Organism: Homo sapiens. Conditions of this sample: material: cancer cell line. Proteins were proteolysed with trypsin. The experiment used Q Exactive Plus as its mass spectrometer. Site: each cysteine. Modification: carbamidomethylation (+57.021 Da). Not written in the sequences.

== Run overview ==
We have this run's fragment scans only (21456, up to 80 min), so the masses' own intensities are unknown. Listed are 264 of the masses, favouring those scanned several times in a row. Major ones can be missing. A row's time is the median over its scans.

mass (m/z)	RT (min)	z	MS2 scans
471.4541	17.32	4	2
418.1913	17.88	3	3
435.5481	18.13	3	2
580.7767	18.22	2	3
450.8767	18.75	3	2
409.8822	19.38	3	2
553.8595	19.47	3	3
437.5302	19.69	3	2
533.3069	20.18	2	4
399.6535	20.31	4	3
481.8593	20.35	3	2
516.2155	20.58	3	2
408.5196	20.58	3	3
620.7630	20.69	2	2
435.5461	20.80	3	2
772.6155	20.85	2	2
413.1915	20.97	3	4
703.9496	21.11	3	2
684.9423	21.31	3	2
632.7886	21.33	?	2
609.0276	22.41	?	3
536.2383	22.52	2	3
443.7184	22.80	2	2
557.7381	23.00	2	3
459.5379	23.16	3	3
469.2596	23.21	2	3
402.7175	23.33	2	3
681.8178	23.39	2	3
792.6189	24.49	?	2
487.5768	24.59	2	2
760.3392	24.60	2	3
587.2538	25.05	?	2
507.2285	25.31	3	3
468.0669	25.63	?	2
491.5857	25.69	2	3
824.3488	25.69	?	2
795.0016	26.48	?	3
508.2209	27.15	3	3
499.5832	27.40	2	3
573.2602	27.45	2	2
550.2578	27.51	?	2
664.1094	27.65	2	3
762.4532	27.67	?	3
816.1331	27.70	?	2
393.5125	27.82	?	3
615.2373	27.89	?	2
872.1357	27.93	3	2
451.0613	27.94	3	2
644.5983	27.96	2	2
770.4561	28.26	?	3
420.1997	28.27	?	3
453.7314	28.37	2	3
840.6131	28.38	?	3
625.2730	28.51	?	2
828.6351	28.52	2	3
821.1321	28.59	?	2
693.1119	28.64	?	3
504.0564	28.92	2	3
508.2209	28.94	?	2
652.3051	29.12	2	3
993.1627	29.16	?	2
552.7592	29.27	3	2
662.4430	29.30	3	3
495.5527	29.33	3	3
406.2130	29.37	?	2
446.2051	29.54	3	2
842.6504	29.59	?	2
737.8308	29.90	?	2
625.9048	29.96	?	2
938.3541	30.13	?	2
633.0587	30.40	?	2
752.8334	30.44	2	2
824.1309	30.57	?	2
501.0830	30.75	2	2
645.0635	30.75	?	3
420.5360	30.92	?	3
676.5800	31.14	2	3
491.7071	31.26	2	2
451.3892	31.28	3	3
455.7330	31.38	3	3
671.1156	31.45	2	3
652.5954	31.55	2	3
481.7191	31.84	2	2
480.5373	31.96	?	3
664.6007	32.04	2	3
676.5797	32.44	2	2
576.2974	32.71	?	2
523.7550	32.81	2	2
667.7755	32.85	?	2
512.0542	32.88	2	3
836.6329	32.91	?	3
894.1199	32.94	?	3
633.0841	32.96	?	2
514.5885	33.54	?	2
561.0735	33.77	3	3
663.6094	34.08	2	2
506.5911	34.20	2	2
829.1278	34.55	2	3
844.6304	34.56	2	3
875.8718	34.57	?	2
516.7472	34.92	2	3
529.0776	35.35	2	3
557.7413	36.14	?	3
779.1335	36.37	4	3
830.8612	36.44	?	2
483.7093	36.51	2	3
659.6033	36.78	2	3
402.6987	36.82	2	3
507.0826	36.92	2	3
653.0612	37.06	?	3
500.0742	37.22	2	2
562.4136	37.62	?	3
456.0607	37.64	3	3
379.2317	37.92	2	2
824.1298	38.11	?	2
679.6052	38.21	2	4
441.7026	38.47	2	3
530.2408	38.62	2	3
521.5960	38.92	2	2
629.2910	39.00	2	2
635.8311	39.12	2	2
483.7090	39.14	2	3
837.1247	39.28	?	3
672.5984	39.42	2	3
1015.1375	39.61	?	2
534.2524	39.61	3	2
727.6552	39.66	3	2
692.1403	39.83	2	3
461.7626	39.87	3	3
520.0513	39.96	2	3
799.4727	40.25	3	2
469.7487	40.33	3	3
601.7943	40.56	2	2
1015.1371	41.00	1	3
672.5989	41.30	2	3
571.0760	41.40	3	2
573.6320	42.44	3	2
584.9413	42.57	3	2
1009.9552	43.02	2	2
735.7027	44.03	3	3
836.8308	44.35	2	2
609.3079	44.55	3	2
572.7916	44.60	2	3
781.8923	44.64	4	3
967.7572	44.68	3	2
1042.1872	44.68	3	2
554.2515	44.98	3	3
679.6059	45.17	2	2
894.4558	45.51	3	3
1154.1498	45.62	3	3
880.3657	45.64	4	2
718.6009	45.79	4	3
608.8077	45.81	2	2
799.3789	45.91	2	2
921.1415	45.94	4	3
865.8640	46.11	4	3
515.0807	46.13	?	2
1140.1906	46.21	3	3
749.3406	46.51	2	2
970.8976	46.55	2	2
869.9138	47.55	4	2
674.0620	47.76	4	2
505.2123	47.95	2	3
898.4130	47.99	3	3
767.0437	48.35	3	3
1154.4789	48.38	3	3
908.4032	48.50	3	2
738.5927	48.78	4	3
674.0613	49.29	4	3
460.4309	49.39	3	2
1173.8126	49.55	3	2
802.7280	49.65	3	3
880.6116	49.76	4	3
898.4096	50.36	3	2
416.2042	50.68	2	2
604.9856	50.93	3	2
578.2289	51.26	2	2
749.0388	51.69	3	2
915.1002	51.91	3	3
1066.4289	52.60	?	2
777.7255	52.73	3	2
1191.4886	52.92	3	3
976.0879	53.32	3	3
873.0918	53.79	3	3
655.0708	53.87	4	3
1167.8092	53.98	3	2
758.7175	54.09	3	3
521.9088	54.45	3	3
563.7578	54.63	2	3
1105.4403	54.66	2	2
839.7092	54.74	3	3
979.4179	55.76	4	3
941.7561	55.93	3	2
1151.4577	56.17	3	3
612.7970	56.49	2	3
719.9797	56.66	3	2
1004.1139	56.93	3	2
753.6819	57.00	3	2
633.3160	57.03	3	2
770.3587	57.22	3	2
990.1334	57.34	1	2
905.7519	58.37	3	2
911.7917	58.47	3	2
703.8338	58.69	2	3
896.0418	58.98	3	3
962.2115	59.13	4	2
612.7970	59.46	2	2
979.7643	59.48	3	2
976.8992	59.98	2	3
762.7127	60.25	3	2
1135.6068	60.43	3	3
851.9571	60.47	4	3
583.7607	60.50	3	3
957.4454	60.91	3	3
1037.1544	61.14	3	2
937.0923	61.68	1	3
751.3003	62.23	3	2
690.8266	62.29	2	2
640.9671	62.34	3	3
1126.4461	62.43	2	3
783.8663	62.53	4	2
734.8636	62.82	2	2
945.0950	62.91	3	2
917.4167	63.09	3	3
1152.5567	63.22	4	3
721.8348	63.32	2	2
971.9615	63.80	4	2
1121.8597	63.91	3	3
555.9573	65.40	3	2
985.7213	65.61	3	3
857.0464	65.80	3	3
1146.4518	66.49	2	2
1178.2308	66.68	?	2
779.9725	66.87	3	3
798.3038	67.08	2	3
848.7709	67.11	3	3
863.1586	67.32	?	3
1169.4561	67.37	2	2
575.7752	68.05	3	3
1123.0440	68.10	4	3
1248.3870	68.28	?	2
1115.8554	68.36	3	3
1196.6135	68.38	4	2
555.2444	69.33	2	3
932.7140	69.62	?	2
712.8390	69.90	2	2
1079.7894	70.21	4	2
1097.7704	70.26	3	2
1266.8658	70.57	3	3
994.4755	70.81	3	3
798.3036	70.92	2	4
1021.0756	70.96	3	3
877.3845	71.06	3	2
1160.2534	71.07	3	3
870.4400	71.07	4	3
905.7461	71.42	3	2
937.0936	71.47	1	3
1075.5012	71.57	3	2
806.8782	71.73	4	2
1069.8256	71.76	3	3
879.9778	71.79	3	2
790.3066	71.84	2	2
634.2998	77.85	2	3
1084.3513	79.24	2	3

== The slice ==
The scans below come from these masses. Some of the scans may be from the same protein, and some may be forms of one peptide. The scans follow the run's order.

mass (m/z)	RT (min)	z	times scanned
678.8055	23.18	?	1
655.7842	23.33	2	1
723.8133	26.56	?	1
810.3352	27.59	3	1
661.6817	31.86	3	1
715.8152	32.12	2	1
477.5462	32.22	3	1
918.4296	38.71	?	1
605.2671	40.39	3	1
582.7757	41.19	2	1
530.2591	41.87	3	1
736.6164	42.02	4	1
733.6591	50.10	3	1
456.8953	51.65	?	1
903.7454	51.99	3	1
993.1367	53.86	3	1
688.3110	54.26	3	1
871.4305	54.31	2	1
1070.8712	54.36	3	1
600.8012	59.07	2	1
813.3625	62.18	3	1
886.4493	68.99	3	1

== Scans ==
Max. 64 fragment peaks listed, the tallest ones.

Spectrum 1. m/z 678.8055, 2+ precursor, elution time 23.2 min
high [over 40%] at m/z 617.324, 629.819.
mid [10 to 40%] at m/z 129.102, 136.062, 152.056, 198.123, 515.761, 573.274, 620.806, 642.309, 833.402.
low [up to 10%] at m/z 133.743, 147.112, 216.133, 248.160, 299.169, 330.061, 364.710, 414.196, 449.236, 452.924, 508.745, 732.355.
Peaks accounted for: y1-H2O at 129.10; y1 at 147.11; y2 at 248.16; y4 at 449.24; y10-H3PO4^2 at 515.76; y11-H3PO4^2 at 573.27; y6 at 617.32; p-H3PO4^2 at 629.82; b6-H3PO4 at 642.31; y7 at 732.36; y8 at 833.40
Matches:
1. LDS(+79.97)KTDPASNTK | almost certain

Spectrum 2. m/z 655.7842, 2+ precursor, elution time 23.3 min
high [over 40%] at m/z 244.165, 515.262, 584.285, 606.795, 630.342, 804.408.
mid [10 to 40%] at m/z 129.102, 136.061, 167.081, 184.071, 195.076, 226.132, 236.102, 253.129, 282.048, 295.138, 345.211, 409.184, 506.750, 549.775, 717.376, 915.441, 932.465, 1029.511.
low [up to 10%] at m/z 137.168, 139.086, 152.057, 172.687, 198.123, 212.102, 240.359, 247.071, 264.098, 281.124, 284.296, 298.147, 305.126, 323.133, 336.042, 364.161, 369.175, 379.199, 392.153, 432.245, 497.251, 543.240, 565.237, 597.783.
Peaks accounted for: y1-H2O at 129.10; b2-H3PO4 at 184.07; y2 at 244.17; b3-H3PO4 at 281.12; b2 at 282.05; y3 at 345.21; b4-H3PO4 at 409.18; y4 at 432.25; y10-NH3^2 at 506.75; y10^2 at 515.26; y11-H3PO4^2 at 549.78; p-H3PO4^2 at 606.80; y6 at 630.34; y7 at 717.38; y8 at 804.41; y9-NH3 at 915.44; y9 at 932.47; y10 at 1029.51
Matches:
1. NS(+79.97)PQSSPTSTPK | almost certain

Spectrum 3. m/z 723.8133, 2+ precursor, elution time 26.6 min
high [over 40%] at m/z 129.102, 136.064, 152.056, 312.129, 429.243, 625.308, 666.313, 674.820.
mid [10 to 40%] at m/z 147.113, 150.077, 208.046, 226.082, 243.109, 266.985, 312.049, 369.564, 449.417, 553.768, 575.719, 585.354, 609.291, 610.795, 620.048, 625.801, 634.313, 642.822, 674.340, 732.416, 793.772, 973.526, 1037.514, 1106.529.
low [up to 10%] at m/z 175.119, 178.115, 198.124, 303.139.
Peaks accounted for: y1-H2O at 129.10; y1 at 147.11; b2-NH3 at 226.08; b2 at 243.11; b3-H3PO4 at 312.13; y4 at 429.24; y10-H3PO4^2 at 553.77; y5 at 585.35; p-H3PO4^2 at 674.82; y6 at 732.42; y9-CH4SO at 973.53; y9 at 1037.51; y10-H3PO4 at 1106.53
Matches:
1. NQS(+79.97)GTM(+15.99)FRPGQK | almost certain

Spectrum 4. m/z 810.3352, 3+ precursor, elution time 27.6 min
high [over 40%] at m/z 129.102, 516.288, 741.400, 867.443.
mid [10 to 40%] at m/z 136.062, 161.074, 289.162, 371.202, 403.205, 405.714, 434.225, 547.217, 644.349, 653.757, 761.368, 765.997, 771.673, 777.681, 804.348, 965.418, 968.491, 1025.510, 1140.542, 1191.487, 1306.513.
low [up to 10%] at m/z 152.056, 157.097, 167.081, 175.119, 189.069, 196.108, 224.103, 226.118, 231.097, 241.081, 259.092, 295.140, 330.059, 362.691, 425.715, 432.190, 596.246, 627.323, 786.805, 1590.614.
Peaks accounted for: a2 at 161.07; y1 at 175.12; b2 at 189.07; internal PQ at 226.12; internal EE-CO at 231.10; internal EE-H2O at 241.08; internal EE at 259.09; y2 at 289.16; y6-NH3^2 at 362.69; y6^2 at 371.20; y3 at 403.21; y7-H3PO4^2 at 405.71; b4 at 432.19; y8-H3PO4^2 at 434.23; y4 at 516.29; b5 at 547.22; b10^2 at 596.25; y5-NH3 at 627.32; y5 at 644.35; b11^2 at 653.76; y6 at 741.40; p-H3PO4^3 at 777.68; b7 at 804.35; y8-H3PO4 at 867.44; y8 at 965.42; y9-H3PO4 at 968.49; y10-H3PO4 at 1025.51; y11-H3PO4 at 1140.54; b10 at 1191.49; b11 at 1306.51; b15-H3PO4 at 1590.61
Matches:
1. GMKDDKEEEEDGTGS(+79.97)PQLNNR | almost certain

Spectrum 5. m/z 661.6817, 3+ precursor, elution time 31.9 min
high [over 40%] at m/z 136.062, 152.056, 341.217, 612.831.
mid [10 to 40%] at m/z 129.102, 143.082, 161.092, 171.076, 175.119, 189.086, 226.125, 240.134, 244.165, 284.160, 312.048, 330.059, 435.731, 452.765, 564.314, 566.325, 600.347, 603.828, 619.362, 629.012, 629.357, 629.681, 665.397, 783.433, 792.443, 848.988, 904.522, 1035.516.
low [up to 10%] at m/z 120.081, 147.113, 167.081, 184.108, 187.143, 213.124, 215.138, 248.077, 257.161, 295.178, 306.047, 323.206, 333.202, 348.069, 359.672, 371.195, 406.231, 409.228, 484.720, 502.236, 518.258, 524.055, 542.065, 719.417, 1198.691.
Peaks accounted for: y1-H2O at 129.10; y1 at 147.11; a2 at 161.09; b2-H2O at 171.08; b2 at 189.09; internal PAA at 240.13; y2 at 244.17; b3-H2O at 284.16; y3-H2O at 323.21; y6^2 at 333.20; y3 at 341.22; y9^2 at 452.77; internal PAAPQV at 564.31; y6 at 665.40; y15-H3PO4^2 at 792.44; y16-H3PO4^2 at 848.99; y9 at 904.52; y12-H3PO4 at 1198.69
Matches:
1. STLEQKPS(+79.97)KPAAPQVPPK | highly likely

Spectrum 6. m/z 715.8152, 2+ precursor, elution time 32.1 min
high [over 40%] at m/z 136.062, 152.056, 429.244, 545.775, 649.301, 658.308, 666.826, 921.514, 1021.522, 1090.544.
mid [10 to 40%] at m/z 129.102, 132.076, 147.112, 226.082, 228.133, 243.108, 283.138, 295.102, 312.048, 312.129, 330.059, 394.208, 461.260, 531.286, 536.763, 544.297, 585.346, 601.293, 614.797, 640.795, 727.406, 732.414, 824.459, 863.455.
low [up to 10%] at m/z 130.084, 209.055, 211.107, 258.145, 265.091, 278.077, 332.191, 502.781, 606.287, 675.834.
Compared with scan 3, the neutral mass is about 16.00 Da lighter. Shared peaks include scan 3's b2, y1, y4, y5 and y6. Moved by the same mass: scan 3's y9 to 1021.52.
Peaks accounted for: y1-H2O at 129.10; y1-NH3 at 130.08; y1 at 147.11; b2-NH3 at 226.08; b2 at 243.11; y2-NH3 at 258.15; internal PGQ at 283.14; b3-H3PO4 at 312.13; y3 at 332.19; y4 at 429.24; y10-H3PO4^2 at 545.78; y5 at 585.35; p-H3PO4^2 at 666.83; y6 at 732.41; y7 at 863.46; y9 at 1021.52; y10-H3PO4 at 1090.54
Matches:
1. NQS(+79.97)GTMFRPGQK | almost certain

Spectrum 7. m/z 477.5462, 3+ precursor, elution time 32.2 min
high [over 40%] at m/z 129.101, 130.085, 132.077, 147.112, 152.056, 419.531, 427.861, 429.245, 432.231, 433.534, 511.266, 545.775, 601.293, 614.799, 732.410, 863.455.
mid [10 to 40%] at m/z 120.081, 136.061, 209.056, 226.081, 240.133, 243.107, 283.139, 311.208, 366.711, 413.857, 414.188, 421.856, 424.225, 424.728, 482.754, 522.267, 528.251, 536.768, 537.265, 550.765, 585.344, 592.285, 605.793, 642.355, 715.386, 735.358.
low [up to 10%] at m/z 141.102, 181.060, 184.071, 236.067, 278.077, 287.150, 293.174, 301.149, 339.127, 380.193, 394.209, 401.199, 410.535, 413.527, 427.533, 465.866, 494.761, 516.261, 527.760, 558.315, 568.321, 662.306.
Same neutral mass as scan 6, in a different charge state and at about the same time. Shared peaks include that scan's b2, y1, y4, y5, y6 and y7.
Peaks accounted for: immonium F at 120.08; y1-H2O at 129.10; y1-NH3 at 130.09; y1 at 147.11; b2-NH3 at 226.08; b2 at 243.11; internal PGQ at 283.14; y5^2 at 293.17; y6^2 at 366.71; y4 at 429.25; y7^2 at 432.23; y8^2 at 482.75; y9^2 at 511.27; y10-H3PO4^2 at 545.78; y5-NH3 at 568.32; y5 at 585.34; y6-NH3 at 715.39; y6 at 732.41; y7 at 863.46
Matches:
1. NQS(+79.97)GTMFRPGQK | almost certain

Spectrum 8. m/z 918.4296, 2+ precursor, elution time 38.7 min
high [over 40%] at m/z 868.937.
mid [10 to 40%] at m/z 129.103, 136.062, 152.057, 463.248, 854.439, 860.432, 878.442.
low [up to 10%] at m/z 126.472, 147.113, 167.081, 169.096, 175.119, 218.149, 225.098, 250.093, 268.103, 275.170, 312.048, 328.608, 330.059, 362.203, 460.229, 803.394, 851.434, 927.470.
Peaks accounted for: y1-H2O at 129.10; y1 at 147.11; y2 at 218.15; y3 at 275.17; y4 at 362.20; b4-H3PO4 at 460.23; y5 at 463.25
Matches:
1. RS(+79.97)SFSEGQTLTVTSGAK | less likely
2. RSS(+79.97)FSEGQTLTVTSGAK | less likely
3. RSSFS(+79.97)EGQTLTVTSGAK | less likely
4. RSSFSEGQT(+79.97)LTVTSGAK | less likely
The fragments leave the site open.

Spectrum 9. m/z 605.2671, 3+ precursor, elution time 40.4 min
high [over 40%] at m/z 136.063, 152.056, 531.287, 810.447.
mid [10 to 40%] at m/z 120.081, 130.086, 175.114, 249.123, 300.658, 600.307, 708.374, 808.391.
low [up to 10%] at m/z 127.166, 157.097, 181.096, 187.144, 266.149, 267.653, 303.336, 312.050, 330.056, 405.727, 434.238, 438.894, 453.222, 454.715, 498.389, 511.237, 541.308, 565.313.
Peaks accounted for: y5^2 at 266.15; y6-H3PO4^2 at 300.66; y8-H3PO4^2 at 405.73; y4 at 434.24; b9-H3PO4^2 at 453.22; y8^2 at 454.72; y5 at 531.29; y6-H3PO4 at 600.31; b8-H3PO4 at 808.39; y8-H3PO4 at 810.45
Matches:
1. T(+79.97)TSQAHSLPLS(+79.97)PASTR | less likely
2. TTS(+79.97)QAHSLPLS(+79.97)PASTR | less likely
3. TT(+79.97)SQAHSLPLS(+79.97)PASTR | less likely
4. TTSQAHS(+79.97)LPLS(+79.97)PASTR | less likely
The fragments leave the site open.

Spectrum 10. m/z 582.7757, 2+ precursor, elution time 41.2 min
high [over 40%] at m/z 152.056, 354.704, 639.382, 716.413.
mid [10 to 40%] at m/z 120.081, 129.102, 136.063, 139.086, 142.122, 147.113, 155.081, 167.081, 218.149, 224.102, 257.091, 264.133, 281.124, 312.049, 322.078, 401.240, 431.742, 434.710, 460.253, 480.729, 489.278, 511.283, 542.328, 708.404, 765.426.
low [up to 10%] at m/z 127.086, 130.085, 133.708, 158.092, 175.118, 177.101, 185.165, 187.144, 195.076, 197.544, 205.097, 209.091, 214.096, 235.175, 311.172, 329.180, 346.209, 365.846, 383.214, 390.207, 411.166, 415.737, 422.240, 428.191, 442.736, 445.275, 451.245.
Peaks accounted for: immonium F at 120.08; internal GP-CO at 127.09; y1-H2O at 129.10; y1-NH3 at 130.09; y1 at 147.11; internal GP at 155.08; a2 at 177.10; b2 at 205.10; y2 at 218.15; internal PGS(+79.97) at 322.08; y3-NH3 at 329.18; y3 at 346.21; y7-H3PO4^2 at 354.70; y8-H3PO4^2 at 383.21; internal PPVQ at 422.24; b5-H3PO4 at 428.19; y9-H3PO4^2 at 431.74; y4 at 445.28; y10-H3PO4^2 at 460.25; y9^2 at 480.73; y5 at 542.33; y6 at 639.38; y7-H3PO4 at 708.40; y8-H3PO4 at 765.43
Matches:
1. FGPGS(+79.97)PPVQAK | almost certain

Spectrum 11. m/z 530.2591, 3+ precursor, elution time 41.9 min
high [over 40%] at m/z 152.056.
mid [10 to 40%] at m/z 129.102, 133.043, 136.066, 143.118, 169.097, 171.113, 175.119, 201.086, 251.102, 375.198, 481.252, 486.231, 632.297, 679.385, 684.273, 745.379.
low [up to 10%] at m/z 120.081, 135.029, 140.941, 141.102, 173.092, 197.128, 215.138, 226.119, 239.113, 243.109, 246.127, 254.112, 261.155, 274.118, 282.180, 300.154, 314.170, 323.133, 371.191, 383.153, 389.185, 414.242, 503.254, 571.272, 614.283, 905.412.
Peaks accounted for: y1-H2O at 129.10; immonium C(cam) at 133.04; a2 at 143.12; b2 at 171.11; y2 at 261.16; b3 at 300.15; internal AEL at 314.17; b4 at 371.19; y3 at 375.20; y4-NH3 at 486.23; y4 at 503.25; b6 at 571.27; y5-H2O at 614.28; y5 at 632.30; y6 at 745.38; y7 at 905.41
Matches:
1. AVEAAELCLEQNNK | almost certain

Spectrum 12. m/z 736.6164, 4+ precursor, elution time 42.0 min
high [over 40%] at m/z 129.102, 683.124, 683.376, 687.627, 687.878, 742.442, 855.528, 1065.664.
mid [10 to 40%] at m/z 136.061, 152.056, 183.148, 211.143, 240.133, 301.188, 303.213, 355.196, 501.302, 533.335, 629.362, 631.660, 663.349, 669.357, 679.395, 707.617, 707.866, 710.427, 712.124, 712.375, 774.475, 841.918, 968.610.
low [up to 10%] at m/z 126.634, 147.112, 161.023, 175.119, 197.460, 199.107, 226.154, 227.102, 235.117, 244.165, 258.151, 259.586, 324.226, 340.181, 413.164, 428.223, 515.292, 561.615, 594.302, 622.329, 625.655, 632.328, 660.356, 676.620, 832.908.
Peaks accounted for: y1-H2O at 129.10; y1 at 147.11; y2-H2O at 226.15; y2 at 244.17; b2 at 258.15; y3 at 301.19; internal PLI at 324.23; internal KPE at 355.20; b4-H3PO4 at 428.22; y5 at 501.30; y10^2 at 533.34; y6 at 629.36; y13^2 at 710.43; p-H3PO4^4 at 712.12; p-H3PO4^4 iso1 at 712.38; y7 at 742.44; y14^2 at 774.48; y8 at 855.53; y9 at 968.61; y10 at 1065.66
Matches:
1. TRTS(+79.97)S(+79.97)SETEEKKPEKPLILQSLGPK | less likely
2. TRTS(+79.97)SS(+79.97)ETEEKKPEKPLILQSLGPK | less likely
3. TRTSS(+79.97)S(+79.97)ETEEKKPEKPLILQSLGPK | less likely
4. TRTS(+79.97)SSET(+79.97)EEKKPEKPLILQSLGPK | less likely
The fragments leave the site open.

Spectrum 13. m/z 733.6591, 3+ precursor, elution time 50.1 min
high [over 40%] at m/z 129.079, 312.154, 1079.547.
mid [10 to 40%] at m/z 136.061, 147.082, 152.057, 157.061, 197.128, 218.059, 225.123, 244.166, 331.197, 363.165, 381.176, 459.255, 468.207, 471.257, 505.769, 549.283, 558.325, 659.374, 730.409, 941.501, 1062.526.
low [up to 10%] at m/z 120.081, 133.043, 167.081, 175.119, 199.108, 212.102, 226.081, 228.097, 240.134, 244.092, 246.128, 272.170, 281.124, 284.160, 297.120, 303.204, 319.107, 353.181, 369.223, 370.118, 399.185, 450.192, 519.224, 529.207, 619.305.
Peaks accounted for: immonium C(cam) at 133.04; a2 at 197.13; internal PN at 212.10; internal GC at 218.06; b2 at 225.12; y2 at 244.17; a3 at 284.16; b3 at 312.15; internal TGC at 319.11; y3 at 331.20; b4-H2O at 381.18; b4 at 399.19; y4 at 459.26; b5-H2O at 468.21; y9^2 at 471.26; y10-H3PO4^2 at 505.77; y11-H3PO4^2 at 549.28; y5 at 558.33; y6 at 659.37; y7 at 730.41; y9 at 941.50
Matches:
1. (-17.03)-QISSSSTGCLSS(+79.97)PNATVQSPK | highly likely

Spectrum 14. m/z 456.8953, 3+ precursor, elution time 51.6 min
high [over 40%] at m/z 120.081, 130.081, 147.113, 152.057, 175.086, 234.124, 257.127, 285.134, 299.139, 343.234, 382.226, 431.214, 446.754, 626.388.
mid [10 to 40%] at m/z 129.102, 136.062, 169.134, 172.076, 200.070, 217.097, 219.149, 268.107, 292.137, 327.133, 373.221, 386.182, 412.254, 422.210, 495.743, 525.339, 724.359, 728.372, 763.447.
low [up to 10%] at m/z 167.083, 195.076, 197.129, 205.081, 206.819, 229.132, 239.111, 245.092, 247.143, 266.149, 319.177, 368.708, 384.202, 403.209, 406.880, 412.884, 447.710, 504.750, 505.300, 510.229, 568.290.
Peaks accounted for: immonium F at 120.08; y1-H2O at 129.10; y1 at 147.11; internal PV-CO at 169.13; internal PV at 197.13; internal FV-CO at 219.15; a2 at 234.12; internal HT at 239.11; b2-NH3 at 245.09; internal FV at 247.14; internal FH at 285.13; y3 at 343.23; y7-H3PO4^2 at 382.23; internal VFH at 384.20; internal FHT at 386.18; y4-H3PO4 at 412.25; y7-H2O^2 at 422.21; y7^2 at 431.21; y8-H2O^2 at 495.74; y8^2 at 504.75; y9-H3PO4^2 at 505.30; y4 at 510.23; y5-H3PO4 at 525.34; y6-H3PO4 at 626.39; y6 at 724.36; y7-H3PO4 at 763.45
Matches:
1. NFVFHTLS(+79.97)PVK | almost certain

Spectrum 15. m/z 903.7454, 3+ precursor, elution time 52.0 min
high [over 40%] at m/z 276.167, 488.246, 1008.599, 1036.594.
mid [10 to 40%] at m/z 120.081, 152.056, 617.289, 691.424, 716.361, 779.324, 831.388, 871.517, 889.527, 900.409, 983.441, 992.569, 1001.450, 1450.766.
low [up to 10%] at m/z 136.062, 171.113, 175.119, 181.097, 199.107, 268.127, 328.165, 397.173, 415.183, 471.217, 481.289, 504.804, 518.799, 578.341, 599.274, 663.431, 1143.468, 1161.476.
Peaks accounted for: immonium F at 120.08; b2 at 171.11; y1 at 175.12; internal PT-H2O at 181.10; internal PT at 199.11; y2 at 276.17; internal PTSE at 415.18; y4-NH3 at 471.22; b5 at 481.29; y4 at 488.25; b10^2 at 518.80; b6 at 578.34; y5-H2O at 599.27; y5 at 617.29; a7 at 663.43; b7 at 691.42; y6 at 716.36; y7 at 831.39; b9-H2O at 871.52; b9 at 889.53; y8-H3PO4 at 900.41; y9-H3PO4 at 1001.45; a10 at 1008.60; b10 at 1036.59; y10-H3PO4 at 1161.48; b14 at 1450.77
Matches:
1. LGPGRPLPTFPTSECTS(+79.97)DVEPDTR | highly likely

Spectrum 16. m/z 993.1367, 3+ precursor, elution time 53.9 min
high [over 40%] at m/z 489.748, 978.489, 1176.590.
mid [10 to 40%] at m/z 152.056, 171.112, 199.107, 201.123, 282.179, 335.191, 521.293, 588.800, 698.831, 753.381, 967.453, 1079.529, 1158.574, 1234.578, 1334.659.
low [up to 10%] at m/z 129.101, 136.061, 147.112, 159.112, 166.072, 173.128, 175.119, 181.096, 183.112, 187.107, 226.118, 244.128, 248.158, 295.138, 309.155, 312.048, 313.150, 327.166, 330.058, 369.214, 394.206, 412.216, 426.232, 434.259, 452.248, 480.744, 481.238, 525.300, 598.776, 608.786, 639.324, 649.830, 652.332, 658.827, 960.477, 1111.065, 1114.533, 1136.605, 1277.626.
Peaks accounted for: y1-H2O at 129.10; y1 at 147.11; internal SV-CO at 159.11; internal LG at 171.11; a2 at 173.13; internal PT-H2O at 181.10; b2-H2O at 183.11; internal SV at 187.11; internal PT at 199.11; b2 at 201.12; internal PQ at 226.12; internal SVG at 244.13; y2 at 248.16; b3-H2O at 282.18; internal TPQ-H2O at 309.16; internal TPQ at 327.17; y3 at 335.19; internal PTLG at 369.21; b5-H3PO4 at 426.23; y4 at 434.26; y9-H2O^2 at 480.74; y9-NH3^2 at 481.24; y9^2 at 489.75; y5 at 521.29; b6-H3PO4 at 525.30; y11^2 at 588.80; y12^2 at 639.32; y6 at 652.33; y13-H2O^2 at 658.83; y7 at 753.38; p-H3PO4^3 at 960.48; b9 at 967.45; y9 at 978.49; y10 at 1079.53; b22-H3PO4^2 at 1114.53; y11-H2O at 1158.57; y11 at 1176.59; b12-H3PO4 at 1234.58; y12 at 1277.63; y13 at 1334.66
Matches:
1. LSVGS(+79.97)VTSRPST(+79.97)PTLGTPTPQTMSVSTK | less likely
2. LSVGSVTS(+79.97)RPST(+79.97)PTLGTPTPQTMSVSTK | less likely
3. LSVGS(+79.97)VTSRPS(+79.97)TPTLGTPTPQTMSVSTK | less likely
4. LSVGSVT(+79.97)SRPST(+79.97)PTLGTPTPQTMSVSTK | less likely
The fragments leave the site open.

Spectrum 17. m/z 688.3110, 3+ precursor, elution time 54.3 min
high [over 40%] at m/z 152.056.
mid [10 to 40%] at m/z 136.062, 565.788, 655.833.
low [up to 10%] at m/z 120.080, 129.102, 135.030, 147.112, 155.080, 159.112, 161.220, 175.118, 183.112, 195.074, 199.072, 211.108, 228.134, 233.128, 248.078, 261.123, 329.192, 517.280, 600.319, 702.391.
Peaks accounted for: y1 at 175.12; b2-NH3 at 211.11; b2 at 228.13; y3 at 329.19; y9^2 at 517.28; y11-H3PO4^2 at 600.32; y6 at 702.39
Matches:
1. LNPYPT(+79.97)PS(+79.97)PPHPLYPGR | more likely than not
2. LNPY(+79.97)PTPS(+79.97)PPHPLYPGR | less likely
The fragments leave the site open.

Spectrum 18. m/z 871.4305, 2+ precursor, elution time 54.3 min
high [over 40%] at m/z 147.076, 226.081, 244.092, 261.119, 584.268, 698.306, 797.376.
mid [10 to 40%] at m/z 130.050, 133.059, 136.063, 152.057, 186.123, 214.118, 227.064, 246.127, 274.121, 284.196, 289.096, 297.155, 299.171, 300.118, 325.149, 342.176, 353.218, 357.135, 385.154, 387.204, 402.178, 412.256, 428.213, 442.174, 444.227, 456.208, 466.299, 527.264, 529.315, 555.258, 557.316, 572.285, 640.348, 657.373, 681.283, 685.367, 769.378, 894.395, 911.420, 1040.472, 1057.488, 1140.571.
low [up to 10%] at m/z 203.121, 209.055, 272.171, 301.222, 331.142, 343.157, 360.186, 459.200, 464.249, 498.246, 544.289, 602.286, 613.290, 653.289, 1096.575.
Peaks accounted for: y1-NH3 at 130.05; y1 at 147.08; y2-NH3 at 244.09; y2 at 261.12; b3 at 284.20; internal GLQ at 299.17; internal PSD at 300.12; y3-H2O at 342.18; y3-NH3 at 343.16; y3 at 360.19; internal LQC at 402.18; b4 at 412.26; internal PSDGV at 456.21; internal GLQC at 459.20; a5 at 544.29; b5-NH3 at 555.26; b5 at 572.29; internal PSDGVQ at 584.27; y5 at 602.29; a6 at 657.37; b6 at 685.37; y10 at 1057.49; b11 at 1140.57
Matches:
1. LGLQCLPSDGVQNVNQ | almost certain

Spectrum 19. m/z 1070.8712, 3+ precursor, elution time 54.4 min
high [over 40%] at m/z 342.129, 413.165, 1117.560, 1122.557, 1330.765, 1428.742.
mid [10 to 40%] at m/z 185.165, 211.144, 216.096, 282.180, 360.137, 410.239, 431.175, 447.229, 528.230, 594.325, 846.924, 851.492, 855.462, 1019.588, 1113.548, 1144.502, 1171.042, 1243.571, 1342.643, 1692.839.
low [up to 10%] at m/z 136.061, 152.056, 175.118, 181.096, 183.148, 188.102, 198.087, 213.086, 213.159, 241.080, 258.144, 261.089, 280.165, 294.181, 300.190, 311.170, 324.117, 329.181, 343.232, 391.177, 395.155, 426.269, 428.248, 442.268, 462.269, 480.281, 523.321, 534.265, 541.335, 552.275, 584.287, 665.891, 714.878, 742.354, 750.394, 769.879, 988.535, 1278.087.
Peaks accounted for: y1 at 175.12; a2 at 185.17; b2 at 213.16; internal SLG at 258.14; internal NTL-H2O at 311.17; internal NTL at 329.18; b4-H2O at 410.24; b4 at 428.25; y4 at 447.23; b5-H2O at 523.32; b5 at 541.34; y5 at 584.29; y7 at 742.35; y15^2 at 769.88; y17^2 at 846.92; b8-H2O at 851.49; y23-H3PO4^2 at 1122.56; y11 at 1144.50; y12 at 1243.57; y13 at 1342.64; y17 at 1692.84
Matches:
1. LVNTLNTIPSLGQS(+79.97)PGPVVVSNNSSAHGSQR | more likely than not
2. LVNTLNTIPS(+79.97)LGQSPGPVVVSNNSSAHGSQR | less likely
The fragments leave the site open.

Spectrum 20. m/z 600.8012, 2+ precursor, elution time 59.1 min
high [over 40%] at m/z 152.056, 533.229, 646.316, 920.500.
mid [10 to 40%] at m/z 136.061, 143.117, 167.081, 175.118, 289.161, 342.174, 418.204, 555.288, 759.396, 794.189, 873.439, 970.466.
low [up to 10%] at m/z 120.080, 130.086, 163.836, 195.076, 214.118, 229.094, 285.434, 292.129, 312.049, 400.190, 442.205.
Peaks accounted for: y1 at 175.12; b2 at 214.12; internal NN at 229.09; y2 at 289.16; internal LNN at 342.17; y3-H2O at 400.19; y3 at 418.20; b4 at 442.21; y4 at 533.23; b5 at 555.29; y5 at 646.32; y6 at 759.40; y7 at 873.44; y8-NH3 at 970.47
Matches:
1. (+43.01)-GLNNLLDENR | highly likely

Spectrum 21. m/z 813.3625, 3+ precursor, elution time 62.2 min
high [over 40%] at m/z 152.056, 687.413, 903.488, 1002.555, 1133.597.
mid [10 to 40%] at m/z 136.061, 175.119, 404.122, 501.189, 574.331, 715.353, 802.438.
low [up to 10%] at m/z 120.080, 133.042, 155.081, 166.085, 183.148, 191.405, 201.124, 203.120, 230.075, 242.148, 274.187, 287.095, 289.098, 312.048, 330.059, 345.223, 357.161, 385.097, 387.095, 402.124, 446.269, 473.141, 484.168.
Peaks accounted for: immonium C(cam) at 133.04; y1 at 175.12; internal VT at 201.12; b2 at 230.08; internal IQ at 242.15; y2 at 274.19; b3 at 287.10; y3 at 345.22; b4-NH3 at 385.10; b4 at 402.12; internal CQD at 404.12; y4 at 446.27; b5-NH3 at 484.17; b5 at 501.19; y5 at 574.33; y6 at 687.41; y7 at 802.44; y8 at 903.49; y9 at 1002.56; y10 at 1133.60
Matches:
1. DNGDVCQDCIQMVTDIQTAVR | almost certain

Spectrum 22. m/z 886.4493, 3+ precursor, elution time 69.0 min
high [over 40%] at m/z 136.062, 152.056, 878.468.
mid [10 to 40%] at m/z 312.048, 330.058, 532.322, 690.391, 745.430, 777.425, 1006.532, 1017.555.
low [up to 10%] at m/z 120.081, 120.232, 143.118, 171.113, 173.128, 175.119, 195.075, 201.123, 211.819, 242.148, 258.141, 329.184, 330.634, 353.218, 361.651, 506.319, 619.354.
Peaks accounted for: immonium F at 120.08; a2 at 143.12; b2 at 171.11; internal SL-CO at 173.13; y1 at 175.12; internal SL at 201.12; internal LQ at 242.15; b3 at 258.14; b4-H2O at 353.22; y4 at 532.32; y5 at 619.35; y6 at 690.39; y7 at 777.43; y8 at 878.47; y9 at 1006.53
Matches:
1. AVSLQQLTYGNVS(+79.97)PIQTSASPLFR | more likely than not
2. AVSLQQLTY(+79.97)GNVSPIQTSASPLFR | less likely
The fragments leave the site open.

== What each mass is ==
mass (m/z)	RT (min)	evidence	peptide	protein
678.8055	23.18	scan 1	LDS(+79.97)KTDPASNTK	NCOA2
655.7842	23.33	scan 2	NS(+79.97)PQSSPTSTPK	IVNS1ABP
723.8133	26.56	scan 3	NQS(+79.97)GTM(+15.99)FRPGQK	PEX1
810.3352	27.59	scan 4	GMKDDKEEEEDGTGS(+79.97)PQLNNR	ARRB1
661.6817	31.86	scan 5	STLEQKPS(+79.97)KPAAPQVPPK	CD2AP
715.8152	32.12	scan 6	NQS(+79.97)GTMFRPGQK	PEX1
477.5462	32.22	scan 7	NQS(+79.97)GTMFRPGQK	PEX1
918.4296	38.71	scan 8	RS(+79.97)SFSEGQTLTVTSGAK (site uncertain)	RUBCN
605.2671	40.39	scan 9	T(+79.97)TSQAHSLPLS(+79.97)PASTR (site uncertain)	NFKB1
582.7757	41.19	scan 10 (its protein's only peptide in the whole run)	FGPGS(+79.97)PPVQAK	NKD2 (rests on one peptide)
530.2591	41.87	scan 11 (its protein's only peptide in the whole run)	AVEAAELCLEQNNK	Mgu (rests on one peptide)
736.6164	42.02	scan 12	TRTS(+79.97)S(+79.97)SETEEKKPEKPLILQSLGPK (only a guess)	CD2AP, if the peptide is right
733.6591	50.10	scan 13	(-17.03)-QISSSSTGCLSS(+79.97)PNATVQSPK	IVNS1ABP
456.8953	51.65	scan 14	NFVFHTLS(+79.97)PVK	CLSPN
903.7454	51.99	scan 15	LGPGRPLPTFPTSECTS(+79.97)DVEPDTR	DDX54
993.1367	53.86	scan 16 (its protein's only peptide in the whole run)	LSVGS(+79.97)VTSRPST(+79.97)PTLGTPTPQTMSVSTK (only a guess)	TAF9, if the peptide is right (rests on one peptide)
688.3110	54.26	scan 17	LNPYPT(+79.97)PS(+79.97)PPHPLYPGR (site uncertain)	TJAP1
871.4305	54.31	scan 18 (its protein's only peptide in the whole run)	LGLQCLPSDGVQNVNQ	SLC19A1 (rests on one peptide)
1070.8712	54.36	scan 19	LVNTLNTIPSLGQS(+79.97)PGPVVVSNNSSAHGSQR (site uncertain)	POGZ
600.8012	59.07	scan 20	(+43.01)-GLNNLLDENR	CUL4B
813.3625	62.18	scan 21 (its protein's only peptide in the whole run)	DNGDVCQDCIQMVTDIQTAVR	PSAP (rests on one peptide)
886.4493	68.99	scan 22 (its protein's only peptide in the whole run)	AVSLQQLTYGNVS(+79.97)PIQTSASPLFR (site uncertain)	TENT2 (rests on one peptide)

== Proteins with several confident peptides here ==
- Scans 2 and 13: 2 peptides of Influenza virus NS1A-binding protein (IVNS1ABP, Q9Y6Y0). These scans cover residues 266-286 and 321-332 of its 642 residues.